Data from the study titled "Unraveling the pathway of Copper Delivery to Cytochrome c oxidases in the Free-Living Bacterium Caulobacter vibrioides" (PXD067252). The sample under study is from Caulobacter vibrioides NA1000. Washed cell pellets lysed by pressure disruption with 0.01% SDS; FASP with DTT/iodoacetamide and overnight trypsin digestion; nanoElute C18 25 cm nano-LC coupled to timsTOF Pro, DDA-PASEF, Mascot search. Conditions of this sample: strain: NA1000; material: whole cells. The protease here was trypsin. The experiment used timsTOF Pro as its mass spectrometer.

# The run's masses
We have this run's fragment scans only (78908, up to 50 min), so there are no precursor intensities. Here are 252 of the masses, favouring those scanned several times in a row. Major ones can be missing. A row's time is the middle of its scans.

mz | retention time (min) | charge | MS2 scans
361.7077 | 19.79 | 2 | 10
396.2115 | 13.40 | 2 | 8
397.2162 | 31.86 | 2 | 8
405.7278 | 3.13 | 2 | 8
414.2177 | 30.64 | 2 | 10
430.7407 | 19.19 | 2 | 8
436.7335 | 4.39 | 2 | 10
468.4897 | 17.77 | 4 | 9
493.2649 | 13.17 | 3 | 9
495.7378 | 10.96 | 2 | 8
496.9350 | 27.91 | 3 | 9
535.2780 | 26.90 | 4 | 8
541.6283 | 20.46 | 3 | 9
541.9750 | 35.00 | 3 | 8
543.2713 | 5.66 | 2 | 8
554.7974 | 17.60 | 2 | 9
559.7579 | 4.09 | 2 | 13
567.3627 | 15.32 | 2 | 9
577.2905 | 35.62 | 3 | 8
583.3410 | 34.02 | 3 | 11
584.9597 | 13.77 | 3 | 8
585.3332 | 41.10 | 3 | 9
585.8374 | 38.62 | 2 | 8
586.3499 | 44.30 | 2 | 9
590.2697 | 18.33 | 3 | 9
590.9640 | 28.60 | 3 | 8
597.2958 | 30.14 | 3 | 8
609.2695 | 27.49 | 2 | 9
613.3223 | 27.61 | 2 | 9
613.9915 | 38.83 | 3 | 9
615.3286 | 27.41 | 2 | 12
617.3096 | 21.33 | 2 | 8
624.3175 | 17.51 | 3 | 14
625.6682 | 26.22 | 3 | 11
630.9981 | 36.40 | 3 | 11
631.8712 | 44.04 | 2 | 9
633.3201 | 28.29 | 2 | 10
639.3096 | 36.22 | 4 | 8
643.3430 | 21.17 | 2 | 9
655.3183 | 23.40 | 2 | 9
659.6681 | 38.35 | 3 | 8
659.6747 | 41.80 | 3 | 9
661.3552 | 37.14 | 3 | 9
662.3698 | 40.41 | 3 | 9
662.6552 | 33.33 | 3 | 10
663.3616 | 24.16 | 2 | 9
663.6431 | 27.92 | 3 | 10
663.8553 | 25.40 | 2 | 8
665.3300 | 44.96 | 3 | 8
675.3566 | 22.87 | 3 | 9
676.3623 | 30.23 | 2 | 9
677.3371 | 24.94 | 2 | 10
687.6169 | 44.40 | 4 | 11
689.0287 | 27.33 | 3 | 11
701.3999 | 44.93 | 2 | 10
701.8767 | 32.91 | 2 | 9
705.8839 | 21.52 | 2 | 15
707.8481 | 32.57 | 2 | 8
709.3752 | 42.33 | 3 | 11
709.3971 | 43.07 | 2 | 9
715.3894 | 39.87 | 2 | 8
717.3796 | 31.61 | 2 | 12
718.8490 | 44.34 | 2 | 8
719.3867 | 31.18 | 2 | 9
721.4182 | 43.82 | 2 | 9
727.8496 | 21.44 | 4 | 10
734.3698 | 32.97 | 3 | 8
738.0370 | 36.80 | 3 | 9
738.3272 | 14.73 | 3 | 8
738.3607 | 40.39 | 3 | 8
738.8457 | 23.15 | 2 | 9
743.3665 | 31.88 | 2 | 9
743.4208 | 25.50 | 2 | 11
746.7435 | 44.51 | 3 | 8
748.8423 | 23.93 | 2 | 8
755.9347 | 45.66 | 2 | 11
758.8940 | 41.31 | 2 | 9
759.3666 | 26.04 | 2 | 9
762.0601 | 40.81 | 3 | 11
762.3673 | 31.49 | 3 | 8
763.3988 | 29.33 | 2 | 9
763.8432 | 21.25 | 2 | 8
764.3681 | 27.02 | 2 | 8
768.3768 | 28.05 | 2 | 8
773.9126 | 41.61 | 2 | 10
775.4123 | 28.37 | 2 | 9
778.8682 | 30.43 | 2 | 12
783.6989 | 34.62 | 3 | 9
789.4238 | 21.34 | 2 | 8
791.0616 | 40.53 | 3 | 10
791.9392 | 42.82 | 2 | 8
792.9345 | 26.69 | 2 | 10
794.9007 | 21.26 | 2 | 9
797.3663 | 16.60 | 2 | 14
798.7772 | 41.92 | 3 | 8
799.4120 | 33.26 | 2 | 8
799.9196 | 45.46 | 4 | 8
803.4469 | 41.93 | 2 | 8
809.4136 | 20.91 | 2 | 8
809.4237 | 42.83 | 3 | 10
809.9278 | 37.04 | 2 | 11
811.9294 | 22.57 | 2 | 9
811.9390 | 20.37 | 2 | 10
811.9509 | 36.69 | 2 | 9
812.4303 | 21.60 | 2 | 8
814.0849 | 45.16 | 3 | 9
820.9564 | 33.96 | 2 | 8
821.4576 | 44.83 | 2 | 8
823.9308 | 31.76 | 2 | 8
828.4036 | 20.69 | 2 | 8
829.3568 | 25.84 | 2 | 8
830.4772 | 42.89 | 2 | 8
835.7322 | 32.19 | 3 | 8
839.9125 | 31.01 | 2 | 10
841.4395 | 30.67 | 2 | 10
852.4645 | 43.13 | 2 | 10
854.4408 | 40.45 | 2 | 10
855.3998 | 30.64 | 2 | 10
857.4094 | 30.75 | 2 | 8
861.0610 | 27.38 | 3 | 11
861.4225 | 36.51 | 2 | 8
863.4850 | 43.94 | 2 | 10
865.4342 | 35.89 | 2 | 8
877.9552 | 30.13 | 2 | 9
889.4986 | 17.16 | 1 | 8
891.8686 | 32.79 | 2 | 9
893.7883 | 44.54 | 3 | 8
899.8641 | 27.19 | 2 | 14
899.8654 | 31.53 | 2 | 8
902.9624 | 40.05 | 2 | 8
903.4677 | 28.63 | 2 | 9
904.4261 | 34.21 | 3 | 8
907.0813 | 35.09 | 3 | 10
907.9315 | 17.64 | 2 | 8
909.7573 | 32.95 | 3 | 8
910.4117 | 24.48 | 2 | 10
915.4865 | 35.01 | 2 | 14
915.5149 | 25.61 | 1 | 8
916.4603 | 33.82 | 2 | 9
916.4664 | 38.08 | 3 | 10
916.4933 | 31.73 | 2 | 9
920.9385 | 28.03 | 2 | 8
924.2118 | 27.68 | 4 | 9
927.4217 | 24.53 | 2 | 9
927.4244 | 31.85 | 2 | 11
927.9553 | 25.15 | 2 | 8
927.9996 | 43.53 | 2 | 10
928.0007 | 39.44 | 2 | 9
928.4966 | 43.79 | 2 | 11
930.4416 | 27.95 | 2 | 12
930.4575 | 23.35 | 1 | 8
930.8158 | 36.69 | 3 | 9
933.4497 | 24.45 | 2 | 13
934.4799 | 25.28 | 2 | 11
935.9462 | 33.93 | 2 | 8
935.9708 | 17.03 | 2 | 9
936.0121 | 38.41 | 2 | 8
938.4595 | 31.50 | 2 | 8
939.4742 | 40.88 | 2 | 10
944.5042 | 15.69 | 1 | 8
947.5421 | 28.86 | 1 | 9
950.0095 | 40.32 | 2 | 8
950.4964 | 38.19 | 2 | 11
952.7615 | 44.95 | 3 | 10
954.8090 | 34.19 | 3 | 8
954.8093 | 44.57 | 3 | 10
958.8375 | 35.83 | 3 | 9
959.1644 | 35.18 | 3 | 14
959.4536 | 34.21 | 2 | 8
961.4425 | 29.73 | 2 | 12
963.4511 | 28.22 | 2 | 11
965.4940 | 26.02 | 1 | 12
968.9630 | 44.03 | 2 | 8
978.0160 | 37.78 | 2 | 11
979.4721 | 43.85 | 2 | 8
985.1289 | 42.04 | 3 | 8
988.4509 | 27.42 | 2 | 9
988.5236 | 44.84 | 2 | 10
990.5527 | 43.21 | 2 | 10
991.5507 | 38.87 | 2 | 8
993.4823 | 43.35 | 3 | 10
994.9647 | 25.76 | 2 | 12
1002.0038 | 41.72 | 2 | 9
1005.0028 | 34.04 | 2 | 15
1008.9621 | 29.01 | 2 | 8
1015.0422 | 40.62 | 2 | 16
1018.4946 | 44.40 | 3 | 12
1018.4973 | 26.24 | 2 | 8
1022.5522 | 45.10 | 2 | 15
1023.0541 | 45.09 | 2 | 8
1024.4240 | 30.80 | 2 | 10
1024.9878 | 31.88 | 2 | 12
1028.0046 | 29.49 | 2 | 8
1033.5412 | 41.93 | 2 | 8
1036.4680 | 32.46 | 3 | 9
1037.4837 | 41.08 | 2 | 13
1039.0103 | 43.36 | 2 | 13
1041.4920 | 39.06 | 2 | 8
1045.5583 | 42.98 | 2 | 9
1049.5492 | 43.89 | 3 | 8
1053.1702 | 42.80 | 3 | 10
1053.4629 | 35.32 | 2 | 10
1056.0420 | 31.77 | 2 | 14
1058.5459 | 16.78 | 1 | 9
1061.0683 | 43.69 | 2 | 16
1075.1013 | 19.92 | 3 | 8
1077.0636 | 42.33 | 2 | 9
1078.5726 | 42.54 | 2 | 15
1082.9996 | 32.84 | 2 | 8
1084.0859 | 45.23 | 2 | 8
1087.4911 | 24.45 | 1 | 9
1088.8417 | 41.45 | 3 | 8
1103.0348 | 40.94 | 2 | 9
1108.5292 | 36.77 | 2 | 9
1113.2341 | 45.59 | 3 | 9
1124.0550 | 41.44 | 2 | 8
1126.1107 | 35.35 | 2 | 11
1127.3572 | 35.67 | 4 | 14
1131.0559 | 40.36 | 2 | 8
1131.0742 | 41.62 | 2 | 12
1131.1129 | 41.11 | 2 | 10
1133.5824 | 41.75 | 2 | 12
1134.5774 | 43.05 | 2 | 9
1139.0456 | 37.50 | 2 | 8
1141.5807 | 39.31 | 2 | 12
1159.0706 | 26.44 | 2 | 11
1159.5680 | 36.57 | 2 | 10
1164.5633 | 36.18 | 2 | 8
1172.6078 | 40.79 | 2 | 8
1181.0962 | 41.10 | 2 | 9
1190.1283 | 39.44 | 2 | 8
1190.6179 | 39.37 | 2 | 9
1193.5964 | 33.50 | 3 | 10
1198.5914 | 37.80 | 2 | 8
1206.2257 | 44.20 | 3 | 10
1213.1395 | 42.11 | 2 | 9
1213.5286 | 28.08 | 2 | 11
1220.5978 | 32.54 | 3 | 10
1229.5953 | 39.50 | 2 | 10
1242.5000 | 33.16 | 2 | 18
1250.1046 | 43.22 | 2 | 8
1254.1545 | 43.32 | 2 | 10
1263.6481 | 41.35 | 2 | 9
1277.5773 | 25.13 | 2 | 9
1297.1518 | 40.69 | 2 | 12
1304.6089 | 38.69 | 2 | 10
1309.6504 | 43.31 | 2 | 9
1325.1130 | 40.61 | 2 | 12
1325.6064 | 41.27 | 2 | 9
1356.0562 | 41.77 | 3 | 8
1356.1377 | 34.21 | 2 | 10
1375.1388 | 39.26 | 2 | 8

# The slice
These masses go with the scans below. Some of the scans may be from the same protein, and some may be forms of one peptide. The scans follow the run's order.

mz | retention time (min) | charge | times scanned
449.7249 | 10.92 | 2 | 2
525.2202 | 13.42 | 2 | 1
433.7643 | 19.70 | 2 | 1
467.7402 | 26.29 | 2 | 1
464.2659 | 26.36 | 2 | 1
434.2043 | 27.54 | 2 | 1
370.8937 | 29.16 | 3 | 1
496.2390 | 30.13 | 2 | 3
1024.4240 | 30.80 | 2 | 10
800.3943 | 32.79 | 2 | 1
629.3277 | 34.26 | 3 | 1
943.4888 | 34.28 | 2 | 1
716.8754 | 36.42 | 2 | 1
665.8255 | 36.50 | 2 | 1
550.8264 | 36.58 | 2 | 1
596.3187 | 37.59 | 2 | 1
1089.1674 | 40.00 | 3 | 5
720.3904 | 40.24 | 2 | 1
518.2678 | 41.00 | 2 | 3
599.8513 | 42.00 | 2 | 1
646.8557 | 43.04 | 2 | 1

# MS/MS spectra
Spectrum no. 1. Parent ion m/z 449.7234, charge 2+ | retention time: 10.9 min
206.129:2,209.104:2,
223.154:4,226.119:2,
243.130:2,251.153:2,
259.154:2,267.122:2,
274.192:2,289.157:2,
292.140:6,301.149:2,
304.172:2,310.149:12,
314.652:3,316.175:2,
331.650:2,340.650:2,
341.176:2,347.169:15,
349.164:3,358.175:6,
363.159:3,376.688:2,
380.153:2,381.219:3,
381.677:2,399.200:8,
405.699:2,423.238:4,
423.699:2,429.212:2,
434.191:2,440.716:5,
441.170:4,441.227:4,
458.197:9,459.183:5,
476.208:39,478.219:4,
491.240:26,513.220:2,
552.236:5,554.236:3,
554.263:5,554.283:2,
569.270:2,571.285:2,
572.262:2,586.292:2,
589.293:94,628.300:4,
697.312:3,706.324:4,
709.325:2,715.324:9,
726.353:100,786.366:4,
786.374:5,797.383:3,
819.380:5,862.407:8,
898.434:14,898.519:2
Likeliest peptide: TAHLEGDR
Match confidence: 99%
Runners-up: none close
Protein: Magnesium and cobalt transport protein CorA (CCNA_03285, A0A0H3CBZ0)
Peak assignments: y6 (726.353), y5 (589.293), y4 (476.208), y3 (347.169), precursor (898.434), b3 (310.149), y4-18 (458.197), y7^2 (399.200), b3-18 (292.140), y4-17 (459.183), precursor-18^2 (440.716), b7-18 (706.324), b4 (423.238), y7 (797.383), y6-17 (709.325), y5-17 (572.262), internal-AH (209.104), y5-18 (571.285)

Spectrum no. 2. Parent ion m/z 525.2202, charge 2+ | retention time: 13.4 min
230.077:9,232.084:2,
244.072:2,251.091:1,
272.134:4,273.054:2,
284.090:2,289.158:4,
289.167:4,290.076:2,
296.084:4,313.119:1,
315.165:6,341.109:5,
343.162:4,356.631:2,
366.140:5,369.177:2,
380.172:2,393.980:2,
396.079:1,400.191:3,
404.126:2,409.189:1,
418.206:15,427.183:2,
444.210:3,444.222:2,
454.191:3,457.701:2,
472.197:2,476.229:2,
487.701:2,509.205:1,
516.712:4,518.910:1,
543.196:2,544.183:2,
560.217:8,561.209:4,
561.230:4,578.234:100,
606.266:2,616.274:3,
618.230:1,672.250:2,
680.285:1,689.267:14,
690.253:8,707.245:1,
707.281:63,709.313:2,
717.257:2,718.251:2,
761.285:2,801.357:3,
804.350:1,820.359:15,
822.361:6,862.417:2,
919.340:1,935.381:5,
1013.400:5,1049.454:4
Likeliest peptide: GGDLEC[Carbamidomethyl]ENR
Match confidence: 99%
Runners-up: none close
Protein: Uncharacterized isomerase CC_3221 (CC_3221, Q9A3I3)
Peak assignments: y4 (578.234), y5 (707.281), y6 (820.359), y3 (418.206), y5-18 (689.267), b3 (230.077), y5-17 (690.253), y4-18 (560.217), a4 (315.165), y7 (935.381), y2 (289.158), y4-17 (561.209), b4 (343.162), precursor-17^2 (516.712), y2-17 (272.134), b5-18 (454.191), a5 (444.210), y3-18 (400.191), b5 (472.197), y8-18^2 (487.701), b7 (761.285)

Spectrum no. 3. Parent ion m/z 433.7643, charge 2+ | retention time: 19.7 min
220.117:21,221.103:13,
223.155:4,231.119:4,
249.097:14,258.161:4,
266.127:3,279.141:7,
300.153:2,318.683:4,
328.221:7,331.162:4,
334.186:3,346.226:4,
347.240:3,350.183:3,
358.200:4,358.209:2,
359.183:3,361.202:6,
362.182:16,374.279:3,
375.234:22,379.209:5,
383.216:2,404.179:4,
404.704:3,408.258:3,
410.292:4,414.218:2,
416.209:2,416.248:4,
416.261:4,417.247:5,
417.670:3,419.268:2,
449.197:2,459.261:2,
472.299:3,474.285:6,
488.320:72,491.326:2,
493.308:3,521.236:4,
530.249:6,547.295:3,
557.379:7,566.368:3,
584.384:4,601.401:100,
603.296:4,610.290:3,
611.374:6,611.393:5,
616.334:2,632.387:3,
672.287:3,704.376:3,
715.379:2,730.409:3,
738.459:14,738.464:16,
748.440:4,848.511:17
Likeliest peptide: QHLITVR
Match confidence: 99%
Runners-up: none close
Protein: Magnesium and cobalt transport protein CorA (CCNA_03285, A0A0H3CBZ0)
Peak assignments: y5 (601.401), y4 (488.320), y3 (375.234), y6 (738.464), b3-17 (362.182), b2-17 (249.097), internal-LIT (328.221), b3-18 (361.202), b4-18 (474.285), b3 (379.209), y5-17 (584.384), b2 (266.127), y3-17 (358.209)

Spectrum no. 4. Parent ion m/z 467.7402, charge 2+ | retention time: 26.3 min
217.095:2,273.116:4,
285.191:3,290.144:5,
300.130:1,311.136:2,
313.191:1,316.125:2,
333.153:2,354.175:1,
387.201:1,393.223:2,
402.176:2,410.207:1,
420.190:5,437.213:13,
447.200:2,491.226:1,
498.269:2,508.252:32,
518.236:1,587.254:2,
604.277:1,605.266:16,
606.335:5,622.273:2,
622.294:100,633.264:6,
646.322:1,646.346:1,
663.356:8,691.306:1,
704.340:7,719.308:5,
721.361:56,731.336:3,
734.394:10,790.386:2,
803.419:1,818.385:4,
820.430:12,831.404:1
Likeliest peptide: GGVVNAFDR
Match confidence: 99%
Runners-up: none close
Protein: TonB-dependent receptor (CC_3013, Q9A430)
Peak assignments: y5 (622.294), y6 (721.361), y4 (508.252), y5-17 (605.266), y3 (437.213), y7 (820.430), y6-17 (704.340), y3-17 (420.190), y2 (290.144), y2-17 (273.116), a4 (285.191), internal-NAF (333.153), b6 (498.269), b4 (313.191), b5-17 (410.207), y4-17 (491.226), y5-18 (604.277)
Looks chimeric with: ISAGGGVFAR/2 at m/z 467.76, with y3 (393.223), y6 (606.335), y7 (663.356), y8 (734.394)

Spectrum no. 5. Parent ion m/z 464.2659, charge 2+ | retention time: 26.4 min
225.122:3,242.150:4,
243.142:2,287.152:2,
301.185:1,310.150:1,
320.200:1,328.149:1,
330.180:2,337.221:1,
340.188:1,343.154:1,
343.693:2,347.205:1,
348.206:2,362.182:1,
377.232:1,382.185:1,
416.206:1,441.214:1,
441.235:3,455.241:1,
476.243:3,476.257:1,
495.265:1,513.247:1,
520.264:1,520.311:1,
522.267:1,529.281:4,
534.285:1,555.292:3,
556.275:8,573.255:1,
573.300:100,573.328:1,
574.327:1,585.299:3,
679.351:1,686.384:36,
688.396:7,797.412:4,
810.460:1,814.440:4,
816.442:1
Likeliest peptide: LQIPETAR
Match confidence: 50%
Runners-up: LQIPEATR [50%]
More than one peptide fits the precursor and some of the fragments.
Protein: Glutathionylspermidine synthase family (CCNA_02446, A0A0H3CAN6), if the peptide is right
Peak assignments for the first candidate: y5 (573.300), y6 (686.384), y5-17 (556.275), y7-17 (797.412), b2 (242.150), y7 (814.440), y4 (476.243), b2-17 (225.122), internal-IPET (441.235), y5-18 (555.292), y5^2 (287.152), y3-17 (330.180), y6^2 (343.693), y3 (347.205), internal-PET (328.149), b3-18 (337.221), internal-IPE (340.188)

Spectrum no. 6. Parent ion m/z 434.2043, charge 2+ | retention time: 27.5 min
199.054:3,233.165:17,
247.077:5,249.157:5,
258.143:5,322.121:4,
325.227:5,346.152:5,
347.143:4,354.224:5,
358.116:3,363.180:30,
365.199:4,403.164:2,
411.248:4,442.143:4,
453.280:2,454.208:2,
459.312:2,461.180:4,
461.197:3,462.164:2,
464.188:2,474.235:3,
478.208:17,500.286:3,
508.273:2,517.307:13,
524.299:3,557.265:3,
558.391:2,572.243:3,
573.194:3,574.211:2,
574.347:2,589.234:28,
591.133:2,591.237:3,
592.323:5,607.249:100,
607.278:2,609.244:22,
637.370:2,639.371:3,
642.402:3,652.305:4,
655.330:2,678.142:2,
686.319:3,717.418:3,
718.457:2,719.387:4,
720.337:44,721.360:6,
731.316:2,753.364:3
Likeliest peptide: FLEDMGR
Match confidence: 98%
Runners-up: none close
Protein: Glutathionylspermidine synthase family (CCNA_02446, A0A0H3CAN6)
Peak assignments: y5 (607.249), y6 (720.337), y3 (363.180), y5-18 (589.234), a2 (233.165), y4 (478.208), internal-DM (247.077), y3-17 (346.152), y4-17 (461.180)

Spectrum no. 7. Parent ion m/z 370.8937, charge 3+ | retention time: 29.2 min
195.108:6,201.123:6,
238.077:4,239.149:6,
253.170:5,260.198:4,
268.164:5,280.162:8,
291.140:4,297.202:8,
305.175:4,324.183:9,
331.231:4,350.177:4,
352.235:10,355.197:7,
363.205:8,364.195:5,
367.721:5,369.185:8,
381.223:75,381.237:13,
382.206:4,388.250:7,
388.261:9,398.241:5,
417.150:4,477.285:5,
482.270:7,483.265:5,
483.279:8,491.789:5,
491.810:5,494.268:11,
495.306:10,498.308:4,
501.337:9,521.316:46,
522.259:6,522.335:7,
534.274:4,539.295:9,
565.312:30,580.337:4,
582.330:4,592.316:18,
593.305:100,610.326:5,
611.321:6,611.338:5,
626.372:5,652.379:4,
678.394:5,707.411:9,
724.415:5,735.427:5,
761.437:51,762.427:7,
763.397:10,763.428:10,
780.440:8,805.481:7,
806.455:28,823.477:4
Likeliest peptide: QLRPDLGALK
Match confidence: 99%
Runners-up: none close
Protein: Uncharacterized isomerase CC_3221 (CC_3221, Q9A3I3)
Peak assignments: b5-17 (593.305), b3-17 (381.223), b5-18 (592.316), b4 (495.306), b7-17 (763.397), y5 (501.337), b7 (780.440), y4 (388.250), internal-LRPD (482.270), b7-18 (762.427), b4-18^2 (239.149), b5 (610.326), b4-18 (477.285), y9^2 (491.810), y3 (331.231), y2 (260.198), b7-17^2 (382.206)

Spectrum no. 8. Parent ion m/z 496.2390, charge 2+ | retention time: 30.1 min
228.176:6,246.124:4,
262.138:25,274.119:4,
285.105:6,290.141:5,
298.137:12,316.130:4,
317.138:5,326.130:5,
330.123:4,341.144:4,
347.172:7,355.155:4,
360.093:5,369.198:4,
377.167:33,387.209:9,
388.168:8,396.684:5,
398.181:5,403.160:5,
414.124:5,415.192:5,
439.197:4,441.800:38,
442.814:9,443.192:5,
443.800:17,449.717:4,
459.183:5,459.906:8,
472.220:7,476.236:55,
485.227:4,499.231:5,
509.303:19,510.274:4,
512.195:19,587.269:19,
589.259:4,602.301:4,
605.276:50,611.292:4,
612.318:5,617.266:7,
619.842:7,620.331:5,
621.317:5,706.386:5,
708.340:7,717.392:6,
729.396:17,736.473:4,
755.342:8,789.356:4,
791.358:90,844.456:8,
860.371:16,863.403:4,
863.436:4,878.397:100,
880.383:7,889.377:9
Likeliest peptide: LSWEVN[Deamidated]DK
Match confidence: 99%
Runners-up: none close
Protein: TonB-dependent receptor (CC_3013, Q9A430)
Peak assignments: y7 (878.397), y6 (791.358), y4 (476.236), y5 (605.276), y3 (377.167), y2 (262.138), y5-18 (587.269), y7-18 (860.371), b3 (387.209), internal-SWE (403.160), internal-WE (316.130), internal-SW (274.119), b3-18 (369.198), internal-SW-28 (246.124)

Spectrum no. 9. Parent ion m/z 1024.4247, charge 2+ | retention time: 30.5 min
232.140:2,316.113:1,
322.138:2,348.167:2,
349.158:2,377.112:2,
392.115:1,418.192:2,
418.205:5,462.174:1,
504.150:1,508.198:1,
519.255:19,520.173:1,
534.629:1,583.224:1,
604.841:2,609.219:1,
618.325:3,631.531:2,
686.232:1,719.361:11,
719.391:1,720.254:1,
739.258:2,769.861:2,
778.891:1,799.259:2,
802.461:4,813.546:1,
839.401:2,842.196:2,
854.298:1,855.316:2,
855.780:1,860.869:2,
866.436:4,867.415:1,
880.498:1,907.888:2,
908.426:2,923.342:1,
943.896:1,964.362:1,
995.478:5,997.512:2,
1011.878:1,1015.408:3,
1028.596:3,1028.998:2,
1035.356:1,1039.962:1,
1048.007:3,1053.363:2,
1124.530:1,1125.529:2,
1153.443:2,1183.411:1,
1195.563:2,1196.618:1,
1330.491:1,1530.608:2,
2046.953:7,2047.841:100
Likeliest peptide: unknown

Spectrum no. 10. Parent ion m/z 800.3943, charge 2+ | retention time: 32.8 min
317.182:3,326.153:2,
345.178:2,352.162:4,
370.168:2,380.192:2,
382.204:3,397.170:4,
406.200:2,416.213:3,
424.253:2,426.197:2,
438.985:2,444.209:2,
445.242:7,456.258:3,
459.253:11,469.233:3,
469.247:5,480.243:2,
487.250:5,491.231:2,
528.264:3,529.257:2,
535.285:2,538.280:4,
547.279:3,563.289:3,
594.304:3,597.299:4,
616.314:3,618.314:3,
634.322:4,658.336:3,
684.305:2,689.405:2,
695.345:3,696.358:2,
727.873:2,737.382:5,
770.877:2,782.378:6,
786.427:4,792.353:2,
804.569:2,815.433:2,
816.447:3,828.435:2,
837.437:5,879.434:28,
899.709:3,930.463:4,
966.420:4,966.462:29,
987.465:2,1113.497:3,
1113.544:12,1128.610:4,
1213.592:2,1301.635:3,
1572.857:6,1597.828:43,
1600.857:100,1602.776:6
Likeliest peptide: AAASSVFSPSTGTFNR
Match confidence: 90%
Runners-up: none close
Protein: Exonuclease-endonuclease-phosphatase (EEP1) protein (CCNA_00905, A0A0H3C6L5)
Peak assignments: y9 (966.462), y8 (879.434), y10 (1113.544), a6 (459.253), y7 (782.378), b6 (487.250), b6-18 (469.247), b7 (634.322), b7-18 (616.314), y6 (695.345), y5 (594.304), b5-18 (370.168), internal-PSTGT (444.209), internal-ASSV (345.178)

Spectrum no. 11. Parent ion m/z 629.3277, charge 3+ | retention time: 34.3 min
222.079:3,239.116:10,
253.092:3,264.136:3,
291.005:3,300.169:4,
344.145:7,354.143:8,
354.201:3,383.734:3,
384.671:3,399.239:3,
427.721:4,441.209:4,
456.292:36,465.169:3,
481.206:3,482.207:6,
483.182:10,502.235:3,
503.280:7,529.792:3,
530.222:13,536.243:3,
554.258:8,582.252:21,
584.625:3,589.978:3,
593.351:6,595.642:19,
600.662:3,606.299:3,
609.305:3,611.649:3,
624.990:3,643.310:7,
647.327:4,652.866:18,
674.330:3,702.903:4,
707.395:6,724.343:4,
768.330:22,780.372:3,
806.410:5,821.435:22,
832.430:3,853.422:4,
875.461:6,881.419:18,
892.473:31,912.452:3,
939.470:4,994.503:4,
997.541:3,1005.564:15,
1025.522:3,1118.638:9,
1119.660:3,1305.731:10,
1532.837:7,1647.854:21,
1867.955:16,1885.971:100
Likeliest peptide: THDEVWILANNHPIAR
Match confidence: 99%
Runners-up: none close
Protein: FliN family protein (CCNA_02257, A0A0H3CBL7)
Peak assignments: precursor (1885.971), y4 (456.292), y8 (892.473), y7 (821.435), b6 (768.330), y14 (1647.854), b5 (582.252), y15^3 (595.642), b7 (881.419), y11^2 (652.866), y9 (1005.564), internal-DEVW (530.222), b4 (483.182), b2 (239.116), y10 (1118.638), b3 (354.143), a5 (554.258), y13 (1532.837), y9^2 (503.280), internal-DEV (344.145), y6 (707.395), y8-17 (875.461), y5 (593.351), b7^2 (441.209), b8 (994.503), b11^2 (647.327), a7 (853.422), internal-WI (300.169), internal-HD (253.092), b4-18 (465.169), b6^2 (384.671), internal-VWI (399.239), internal-HDEV (481.206), y6^2 (354.201)

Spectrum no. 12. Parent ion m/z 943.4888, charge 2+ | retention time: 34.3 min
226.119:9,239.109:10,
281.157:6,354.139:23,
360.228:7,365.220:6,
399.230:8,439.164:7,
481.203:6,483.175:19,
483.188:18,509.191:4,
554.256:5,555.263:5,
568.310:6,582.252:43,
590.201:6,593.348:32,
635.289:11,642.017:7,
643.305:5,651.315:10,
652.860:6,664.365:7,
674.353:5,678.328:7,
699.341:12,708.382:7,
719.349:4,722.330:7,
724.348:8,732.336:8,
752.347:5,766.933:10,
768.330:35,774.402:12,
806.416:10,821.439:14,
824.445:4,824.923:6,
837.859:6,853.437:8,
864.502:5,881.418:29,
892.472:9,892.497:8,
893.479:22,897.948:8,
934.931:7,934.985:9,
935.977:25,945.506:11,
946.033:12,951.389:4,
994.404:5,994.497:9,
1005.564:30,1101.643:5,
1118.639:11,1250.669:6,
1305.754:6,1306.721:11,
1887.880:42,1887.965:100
The same neutral mass as scan 11, in a different charge state and at about the same time. Shared peaks include scan 11's b7, b8, y5, y7, y8, y9, y10 and y11^2.
Likeliest peptide: THDEVWILANNHPIAR
Match confidence: 99%
Runners-up: none close
Protein: FliN family protein (CCNA_02257, A0A0H3CBL7)
Peak assignments: b5 (582.252), b6 (768.330), y5 (593.348), y9 (1005.564), b7 (881.418), b3 (354.139), b4 (483.188), y7 (821.439), y10 (1118.639), b2 (239.109), y13^2 (766.933), y8 (892.472), precursor-17^2 (934.985), b8 (994.497), y11^2 (652.860), internal-HDEV (481.203), a5 (554.256), y14^2 (824.445)

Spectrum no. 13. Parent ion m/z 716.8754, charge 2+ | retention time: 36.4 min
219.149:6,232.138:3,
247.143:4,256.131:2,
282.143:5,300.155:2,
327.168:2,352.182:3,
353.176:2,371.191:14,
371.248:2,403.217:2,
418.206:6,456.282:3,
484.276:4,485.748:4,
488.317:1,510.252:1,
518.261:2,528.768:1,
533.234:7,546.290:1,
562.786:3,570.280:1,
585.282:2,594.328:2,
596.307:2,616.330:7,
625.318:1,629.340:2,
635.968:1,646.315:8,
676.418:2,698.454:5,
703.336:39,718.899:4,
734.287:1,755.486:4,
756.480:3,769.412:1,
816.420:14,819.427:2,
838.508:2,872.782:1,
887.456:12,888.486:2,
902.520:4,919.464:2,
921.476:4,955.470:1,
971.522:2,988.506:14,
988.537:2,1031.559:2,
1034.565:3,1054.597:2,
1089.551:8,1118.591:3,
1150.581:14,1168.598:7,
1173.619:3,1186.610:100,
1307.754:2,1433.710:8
Likeliest peptide: FVPTTAIGLDADGR
Match confidence: 99%
Runners-up: none close
Protein: Glutathionylspermidine synthase family (CCNA_02446, A0A0H3CAN6)
Peak assignments: y12 (1186.610), y7 (703.336), internal-PTTA (371.191), y10 (988.506), y8 (816.420), y9 (887.456), y11 (1089.551), y6 (646.315), y12-18 (1168.598), y5 (533.234), y4 (418.206), a2 (219.149), internal-PTT-18 (282.143), b2 (247.143), y10-18^2 (485.748), internal-PTTAI (484.276), y2 (232.138), internal-PTT (300.155), b8-18 (769.412), b5 (546.290)

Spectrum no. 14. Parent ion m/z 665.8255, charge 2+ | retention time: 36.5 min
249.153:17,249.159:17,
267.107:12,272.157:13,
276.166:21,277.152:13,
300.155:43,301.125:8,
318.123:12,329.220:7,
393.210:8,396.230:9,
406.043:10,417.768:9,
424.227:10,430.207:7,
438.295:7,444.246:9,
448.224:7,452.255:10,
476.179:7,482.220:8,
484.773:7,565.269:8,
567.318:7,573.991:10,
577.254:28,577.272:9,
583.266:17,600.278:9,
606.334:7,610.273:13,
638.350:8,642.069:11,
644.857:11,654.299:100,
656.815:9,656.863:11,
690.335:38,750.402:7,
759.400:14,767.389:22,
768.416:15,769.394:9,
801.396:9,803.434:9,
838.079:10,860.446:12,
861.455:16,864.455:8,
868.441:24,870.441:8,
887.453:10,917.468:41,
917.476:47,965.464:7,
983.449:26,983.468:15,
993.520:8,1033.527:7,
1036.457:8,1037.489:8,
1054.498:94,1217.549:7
Likeliest peptide: LYADTLATFC[Carbamidomethyl]R
Match confidence: 99%
Runners-up: none close
Protein: Phosphoribosylglycinamide formyltransferase (purN, A0A0H3C8S7)
Peak assignments: y5 (654.299), y9 (1054.498), y7 (868.441), y6 (767.389), a2 (249.159), y4 (583.266), y8 (983.468), b2 (277.152), y2-17 (318.123), y10-18^2 (600.278), precursor-18^2 (656.815), y3 (482.220), y9-17 (1037.489), y8-18 (965.464), y10 (1217.549)
Looks chimeric with: LGEIGGLIEGDTR/2 at m/z 665.36, with y2 (276.166), b3 (300.155), y5 (577.254), y8 (860.446), y9 (917.468)

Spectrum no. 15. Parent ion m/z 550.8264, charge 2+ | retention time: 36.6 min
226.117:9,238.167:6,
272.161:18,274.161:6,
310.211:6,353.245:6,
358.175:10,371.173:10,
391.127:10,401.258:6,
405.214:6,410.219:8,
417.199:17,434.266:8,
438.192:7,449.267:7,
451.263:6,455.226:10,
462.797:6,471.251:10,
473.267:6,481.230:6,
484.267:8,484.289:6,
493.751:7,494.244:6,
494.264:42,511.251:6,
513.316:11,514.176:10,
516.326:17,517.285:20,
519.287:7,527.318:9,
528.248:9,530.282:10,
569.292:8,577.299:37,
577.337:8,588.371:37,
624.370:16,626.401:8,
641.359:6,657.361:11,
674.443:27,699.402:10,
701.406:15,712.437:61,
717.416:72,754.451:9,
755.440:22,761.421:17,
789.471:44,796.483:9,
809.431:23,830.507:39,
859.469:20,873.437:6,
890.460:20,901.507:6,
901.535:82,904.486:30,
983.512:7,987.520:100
Likeliest peptide: unknown

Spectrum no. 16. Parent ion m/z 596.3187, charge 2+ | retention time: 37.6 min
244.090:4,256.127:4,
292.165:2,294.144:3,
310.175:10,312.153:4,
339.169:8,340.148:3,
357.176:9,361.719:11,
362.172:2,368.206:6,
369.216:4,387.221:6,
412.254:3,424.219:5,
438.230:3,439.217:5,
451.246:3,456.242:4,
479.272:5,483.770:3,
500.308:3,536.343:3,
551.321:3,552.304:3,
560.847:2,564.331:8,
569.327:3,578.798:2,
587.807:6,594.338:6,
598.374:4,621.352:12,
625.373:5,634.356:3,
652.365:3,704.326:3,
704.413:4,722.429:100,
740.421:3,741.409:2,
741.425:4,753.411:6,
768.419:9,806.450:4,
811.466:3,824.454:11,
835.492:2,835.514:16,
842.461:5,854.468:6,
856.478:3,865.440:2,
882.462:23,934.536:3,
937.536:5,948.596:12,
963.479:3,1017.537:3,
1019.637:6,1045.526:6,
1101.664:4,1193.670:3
Likeliest peptide: RFFLGFNYK
Match confidence: 99%
Runners-up: none close
Protein: TonB-dependent receptor (CC_3013, Q9A430)
Peak assignments: b7 (882.462), b5 (621.352), y2 (310.175), b6 (768.419), b4 (564.331), precursor-17^2 (587.807), a7 (854.468), b8 (1045.526), y3 (424.219), a6 (740.421), b3 (451.246), a8 (1017.537), y2-18 (292.165), b7-17 (865.440)

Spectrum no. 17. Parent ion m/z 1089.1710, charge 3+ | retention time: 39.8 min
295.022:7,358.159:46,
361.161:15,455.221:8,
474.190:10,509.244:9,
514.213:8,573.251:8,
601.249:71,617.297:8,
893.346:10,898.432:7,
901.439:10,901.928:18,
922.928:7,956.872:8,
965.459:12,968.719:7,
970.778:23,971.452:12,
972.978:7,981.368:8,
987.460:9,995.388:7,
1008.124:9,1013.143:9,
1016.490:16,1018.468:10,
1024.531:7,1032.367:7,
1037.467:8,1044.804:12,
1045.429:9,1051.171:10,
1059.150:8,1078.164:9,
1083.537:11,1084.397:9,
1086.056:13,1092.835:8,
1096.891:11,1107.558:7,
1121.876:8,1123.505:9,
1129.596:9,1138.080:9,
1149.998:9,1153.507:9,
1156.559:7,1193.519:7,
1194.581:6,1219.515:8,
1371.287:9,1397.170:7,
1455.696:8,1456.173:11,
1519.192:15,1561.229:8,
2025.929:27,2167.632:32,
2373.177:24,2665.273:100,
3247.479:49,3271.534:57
Likeliest peptide: no reliable match

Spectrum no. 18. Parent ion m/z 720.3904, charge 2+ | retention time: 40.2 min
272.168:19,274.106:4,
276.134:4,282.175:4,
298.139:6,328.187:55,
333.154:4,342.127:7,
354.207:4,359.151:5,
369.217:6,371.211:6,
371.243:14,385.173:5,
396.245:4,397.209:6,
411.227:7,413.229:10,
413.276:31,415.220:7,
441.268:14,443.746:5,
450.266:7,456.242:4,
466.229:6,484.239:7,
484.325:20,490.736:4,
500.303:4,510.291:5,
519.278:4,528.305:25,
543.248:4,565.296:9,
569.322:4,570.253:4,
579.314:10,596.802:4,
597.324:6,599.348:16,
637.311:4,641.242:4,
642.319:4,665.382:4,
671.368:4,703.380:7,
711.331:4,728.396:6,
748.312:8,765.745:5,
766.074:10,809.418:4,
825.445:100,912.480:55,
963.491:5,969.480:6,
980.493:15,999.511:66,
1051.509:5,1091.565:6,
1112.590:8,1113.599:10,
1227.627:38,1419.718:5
Likeliest peptide: VLDLSSPEDLVPR
Match confidence: 99%
Runners-up: none close
Protein: Magnesium and cobalt transport protein CorA (CCNA_03285, A0A0H3CBZ0)
Peak assignments: y7 (825.445), y9 (999.511), y8 (912.480), b3 (328.187), y11 (1227.627), a4 (413.276), b5 (528.305), y4 (484.325), y2 (272.168), y5 (599.348), y3 (371.243), b4 (441.268), y7^2 (413.229), y10 iso1 (1113.599), y10 (1112.590), internal-PED (342.127), y6 (728.396), b6-18 (597.324), b5-18 (510.291), y3-17 (354.207)

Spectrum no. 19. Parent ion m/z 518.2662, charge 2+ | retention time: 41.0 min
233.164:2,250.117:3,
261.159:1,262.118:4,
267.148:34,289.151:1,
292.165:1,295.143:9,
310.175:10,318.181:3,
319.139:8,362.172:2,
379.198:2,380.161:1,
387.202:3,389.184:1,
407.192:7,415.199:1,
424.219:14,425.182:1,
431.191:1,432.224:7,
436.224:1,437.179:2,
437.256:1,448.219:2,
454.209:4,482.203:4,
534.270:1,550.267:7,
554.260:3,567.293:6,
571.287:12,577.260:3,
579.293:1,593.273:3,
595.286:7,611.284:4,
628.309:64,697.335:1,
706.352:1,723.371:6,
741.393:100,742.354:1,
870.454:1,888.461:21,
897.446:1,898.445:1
Relative to scan 16, the neutral mass is about 156.11 Da lighter. The peaks in common include that scan's y2 and y3. Moved by the same mass: scan 16's b3 to 295.143 (b2 here).
Likeliest peptide: FFLGFNYK
Match confidence: 99%
Runners-up: none close
Protein: TonB-dependent receptor (CC_3013, Q9A430)
Peak assignments: y6 (741.393), y5 (628.309), a2 (267.148), y7 (888.461), y3 (424.219), y4 (571.287), y2 (310.175), b2 (295.143), internal-GFN (319.139), y3-17 (407.192), internal-LGFN (432.224), y5-17 (611.284), internal-GFNY (482.203), internal-FN (262.118), y4-17 (554.260), internal-FLG (318.181), internal-FL-28 (233.164), y2-18 (292.165), y7-17^2 (436.224), internal-FNY (425.182), internal-FL (261.159)

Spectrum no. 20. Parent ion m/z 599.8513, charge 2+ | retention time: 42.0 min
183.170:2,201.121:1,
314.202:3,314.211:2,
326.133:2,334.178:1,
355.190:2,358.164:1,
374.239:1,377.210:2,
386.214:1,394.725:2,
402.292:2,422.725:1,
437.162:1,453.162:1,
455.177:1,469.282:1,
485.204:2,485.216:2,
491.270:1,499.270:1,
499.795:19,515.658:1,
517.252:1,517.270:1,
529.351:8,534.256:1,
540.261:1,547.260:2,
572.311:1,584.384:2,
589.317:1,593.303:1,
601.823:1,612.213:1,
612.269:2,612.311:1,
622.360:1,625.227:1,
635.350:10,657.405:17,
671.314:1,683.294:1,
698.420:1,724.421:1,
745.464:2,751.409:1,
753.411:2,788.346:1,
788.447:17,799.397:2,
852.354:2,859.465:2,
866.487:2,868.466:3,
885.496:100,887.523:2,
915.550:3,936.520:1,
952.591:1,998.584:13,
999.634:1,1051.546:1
Likeliest peptide: SILPMQQLLR
Match confidence: 99%
Runners-up: none close
Protein: FliN family protein (CCNA_02257, A0A0H3CBL7)
Peak assignments: y7 (885.496), y8^2 (499.795), y5 (657.405), y6 (788.447), y8 (998.584), y4 (529.351), y7-17 (868.466), internal-PMQQ (485.216), b3 (314.211), y6^2 (394.725), y6-17^2 (386.214), b2 (201.121)

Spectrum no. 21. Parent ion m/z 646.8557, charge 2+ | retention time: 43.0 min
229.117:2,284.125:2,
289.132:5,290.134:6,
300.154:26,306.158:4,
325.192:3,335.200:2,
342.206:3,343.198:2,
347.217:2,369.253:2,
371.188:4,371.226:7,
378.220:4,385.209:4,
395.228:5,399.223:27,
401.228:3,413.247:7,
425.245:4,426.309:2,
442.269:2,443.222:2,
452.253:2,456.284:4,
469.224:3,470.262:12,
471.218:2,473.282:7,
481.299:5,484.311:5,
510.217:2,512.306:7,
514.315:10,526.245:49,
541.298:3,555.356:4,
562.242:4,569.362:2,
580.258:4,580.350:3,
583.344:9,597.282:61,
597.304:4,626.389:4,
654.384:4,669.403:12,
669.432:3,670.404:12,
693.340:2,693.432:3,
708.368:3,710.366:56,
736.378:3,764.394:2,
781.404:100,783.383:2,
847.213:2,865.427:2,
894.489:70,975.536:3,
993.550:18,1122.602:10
Likeliest peptide: GIEVIALAGYMR
Match confidence: 99%
Runners-up: none close
Protein: Phosphoribosylglycinamide formyltransferase (purN, A0A0H3C8S7)
Peak assignments: y7 (781.404), y8 (894.489), y5 (597.282), y6 (710.366), y4 (526.245), b4 (399.223), b3 (300.154), y9 (993.550), y10 (1122.602), b6 (583.344), b5 (512.306), y2-17 (289.132), a5 (484.311), y2 (306.158), y5-17 (580.258), y3 (469.224), y6-17 (693.340), internal-EV (229.117), internal-IALA (369.253)

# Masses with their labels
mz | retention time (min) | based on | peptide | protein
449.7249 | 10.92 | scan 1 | TAHLEGDR | Magnesium and cobalt transport protein CorA (A0A0H3CBZ0)
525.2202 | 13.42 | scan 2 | GGDLEC[Carbamidomethyl]ENR | CC_3221
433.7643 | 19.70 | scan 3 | QHLITVR | Magnesium and cobalt transport protein CorA (A0A0H3CBZ0)
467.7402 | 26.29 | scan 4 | GGVVNAFDR | TonB-dependent receptor (Q9A430)
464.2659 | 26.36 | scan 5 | LQIPETAR (uncertain) | Glutathionylspermidine synthase family (A0A0H3CAN6), if the peptide is right
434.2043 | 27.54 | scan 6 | FLEDMGR | Glutathionylspermidine synthase family (A0A0H3CAN6)
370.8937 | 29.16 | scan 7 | QLRPDLGALK | CC_3221
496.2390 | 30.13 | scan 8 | LSWEVN[Deamidated]DK | TonB-dependent receptor (Q9A430)
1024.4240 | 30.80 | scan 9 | unlabelled | -
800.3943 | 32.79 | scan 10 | AAASSVFSPSTGTFNR | Exonuclease-endonuclease-phosphatase (EEP1) protein (A0A0H3C6L5)
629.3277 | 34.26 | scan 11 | THDEVWILANNHPIAR | FliN family protein (A0A0H3CBL7)
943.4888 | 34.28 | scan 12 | THDEVWILANNHPIAR | FliN family protein (A0A0H3CBL7)
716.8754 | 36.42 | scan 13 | FVPTTAIGLDADGR | Glutathionylspermidine synthase family (A0A0H3CAN6)
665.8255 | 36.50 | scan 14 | LYADTLATFC[Carbamidomethyl]R | purN
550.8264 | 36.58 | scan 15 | unlabelled | -
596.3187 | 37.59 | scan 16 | RFFLGFNYK | TonB-dependent receptor (Q9A430)
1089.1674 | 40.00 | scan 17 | unlabelled | -
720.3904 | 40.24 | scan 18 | VLDLSSPEDLVPR | Magnesium and cobalt transport protein CorA (A0A0H3CBZ0)
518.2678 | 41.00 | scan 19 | FFLGFNYK | TonB-dependent receptor (Q9A430)
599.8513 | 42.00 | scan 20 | SILPMQQLLR | FliN family protein (A0A0H3CBL7)
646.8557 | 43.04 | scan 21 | GIEVIALAGYMR | purN

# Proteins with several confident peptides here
- Scans 1, 3 and 18: 3 peptides of Magnesium and cobalt transport protein CorA (CCNA_03285, A0A0H3CBZ0). These scans cover residues 17-29, 85-92 and 105-111 of its 322 residues.
- Scans 2 and 7: 2 peptides of Uncharacterized isomerase CC_3221 (CC_3221, Q9A3I3). These scans cover residues 159-168 and 242-250 of its 275 residues.
- Scans 4, 8, 16 and 19: 4 peptides of TonB-dependent receptor (CC_3013, Q9A430). These scans cover residues 998-1005, 1068-1076 and 1096-1104 of its 1105 residues.
- Scans 6 and 13: 2 peptides of Glutathionylspermidine synthase family (CCNA_02446, A0A0H3CAN6). These scans cover residues 190-196 and 204-217 of its 387 residues. Scan 5 may belong here too.
- Scans 11, 12 and 20: 2 peptides of FliN family protein (CCNA_02257, A0A0H3CBL7). These scans cover residues 38-47 and 60-75 of its 103 residues.
- Scans 14 and 21: 2 peptides of Phosphoribosylglycinamide formyltransferase (purN, A0A0H3C8S7). These scans cover residues 84-95 and 181-191 of its 193 residues.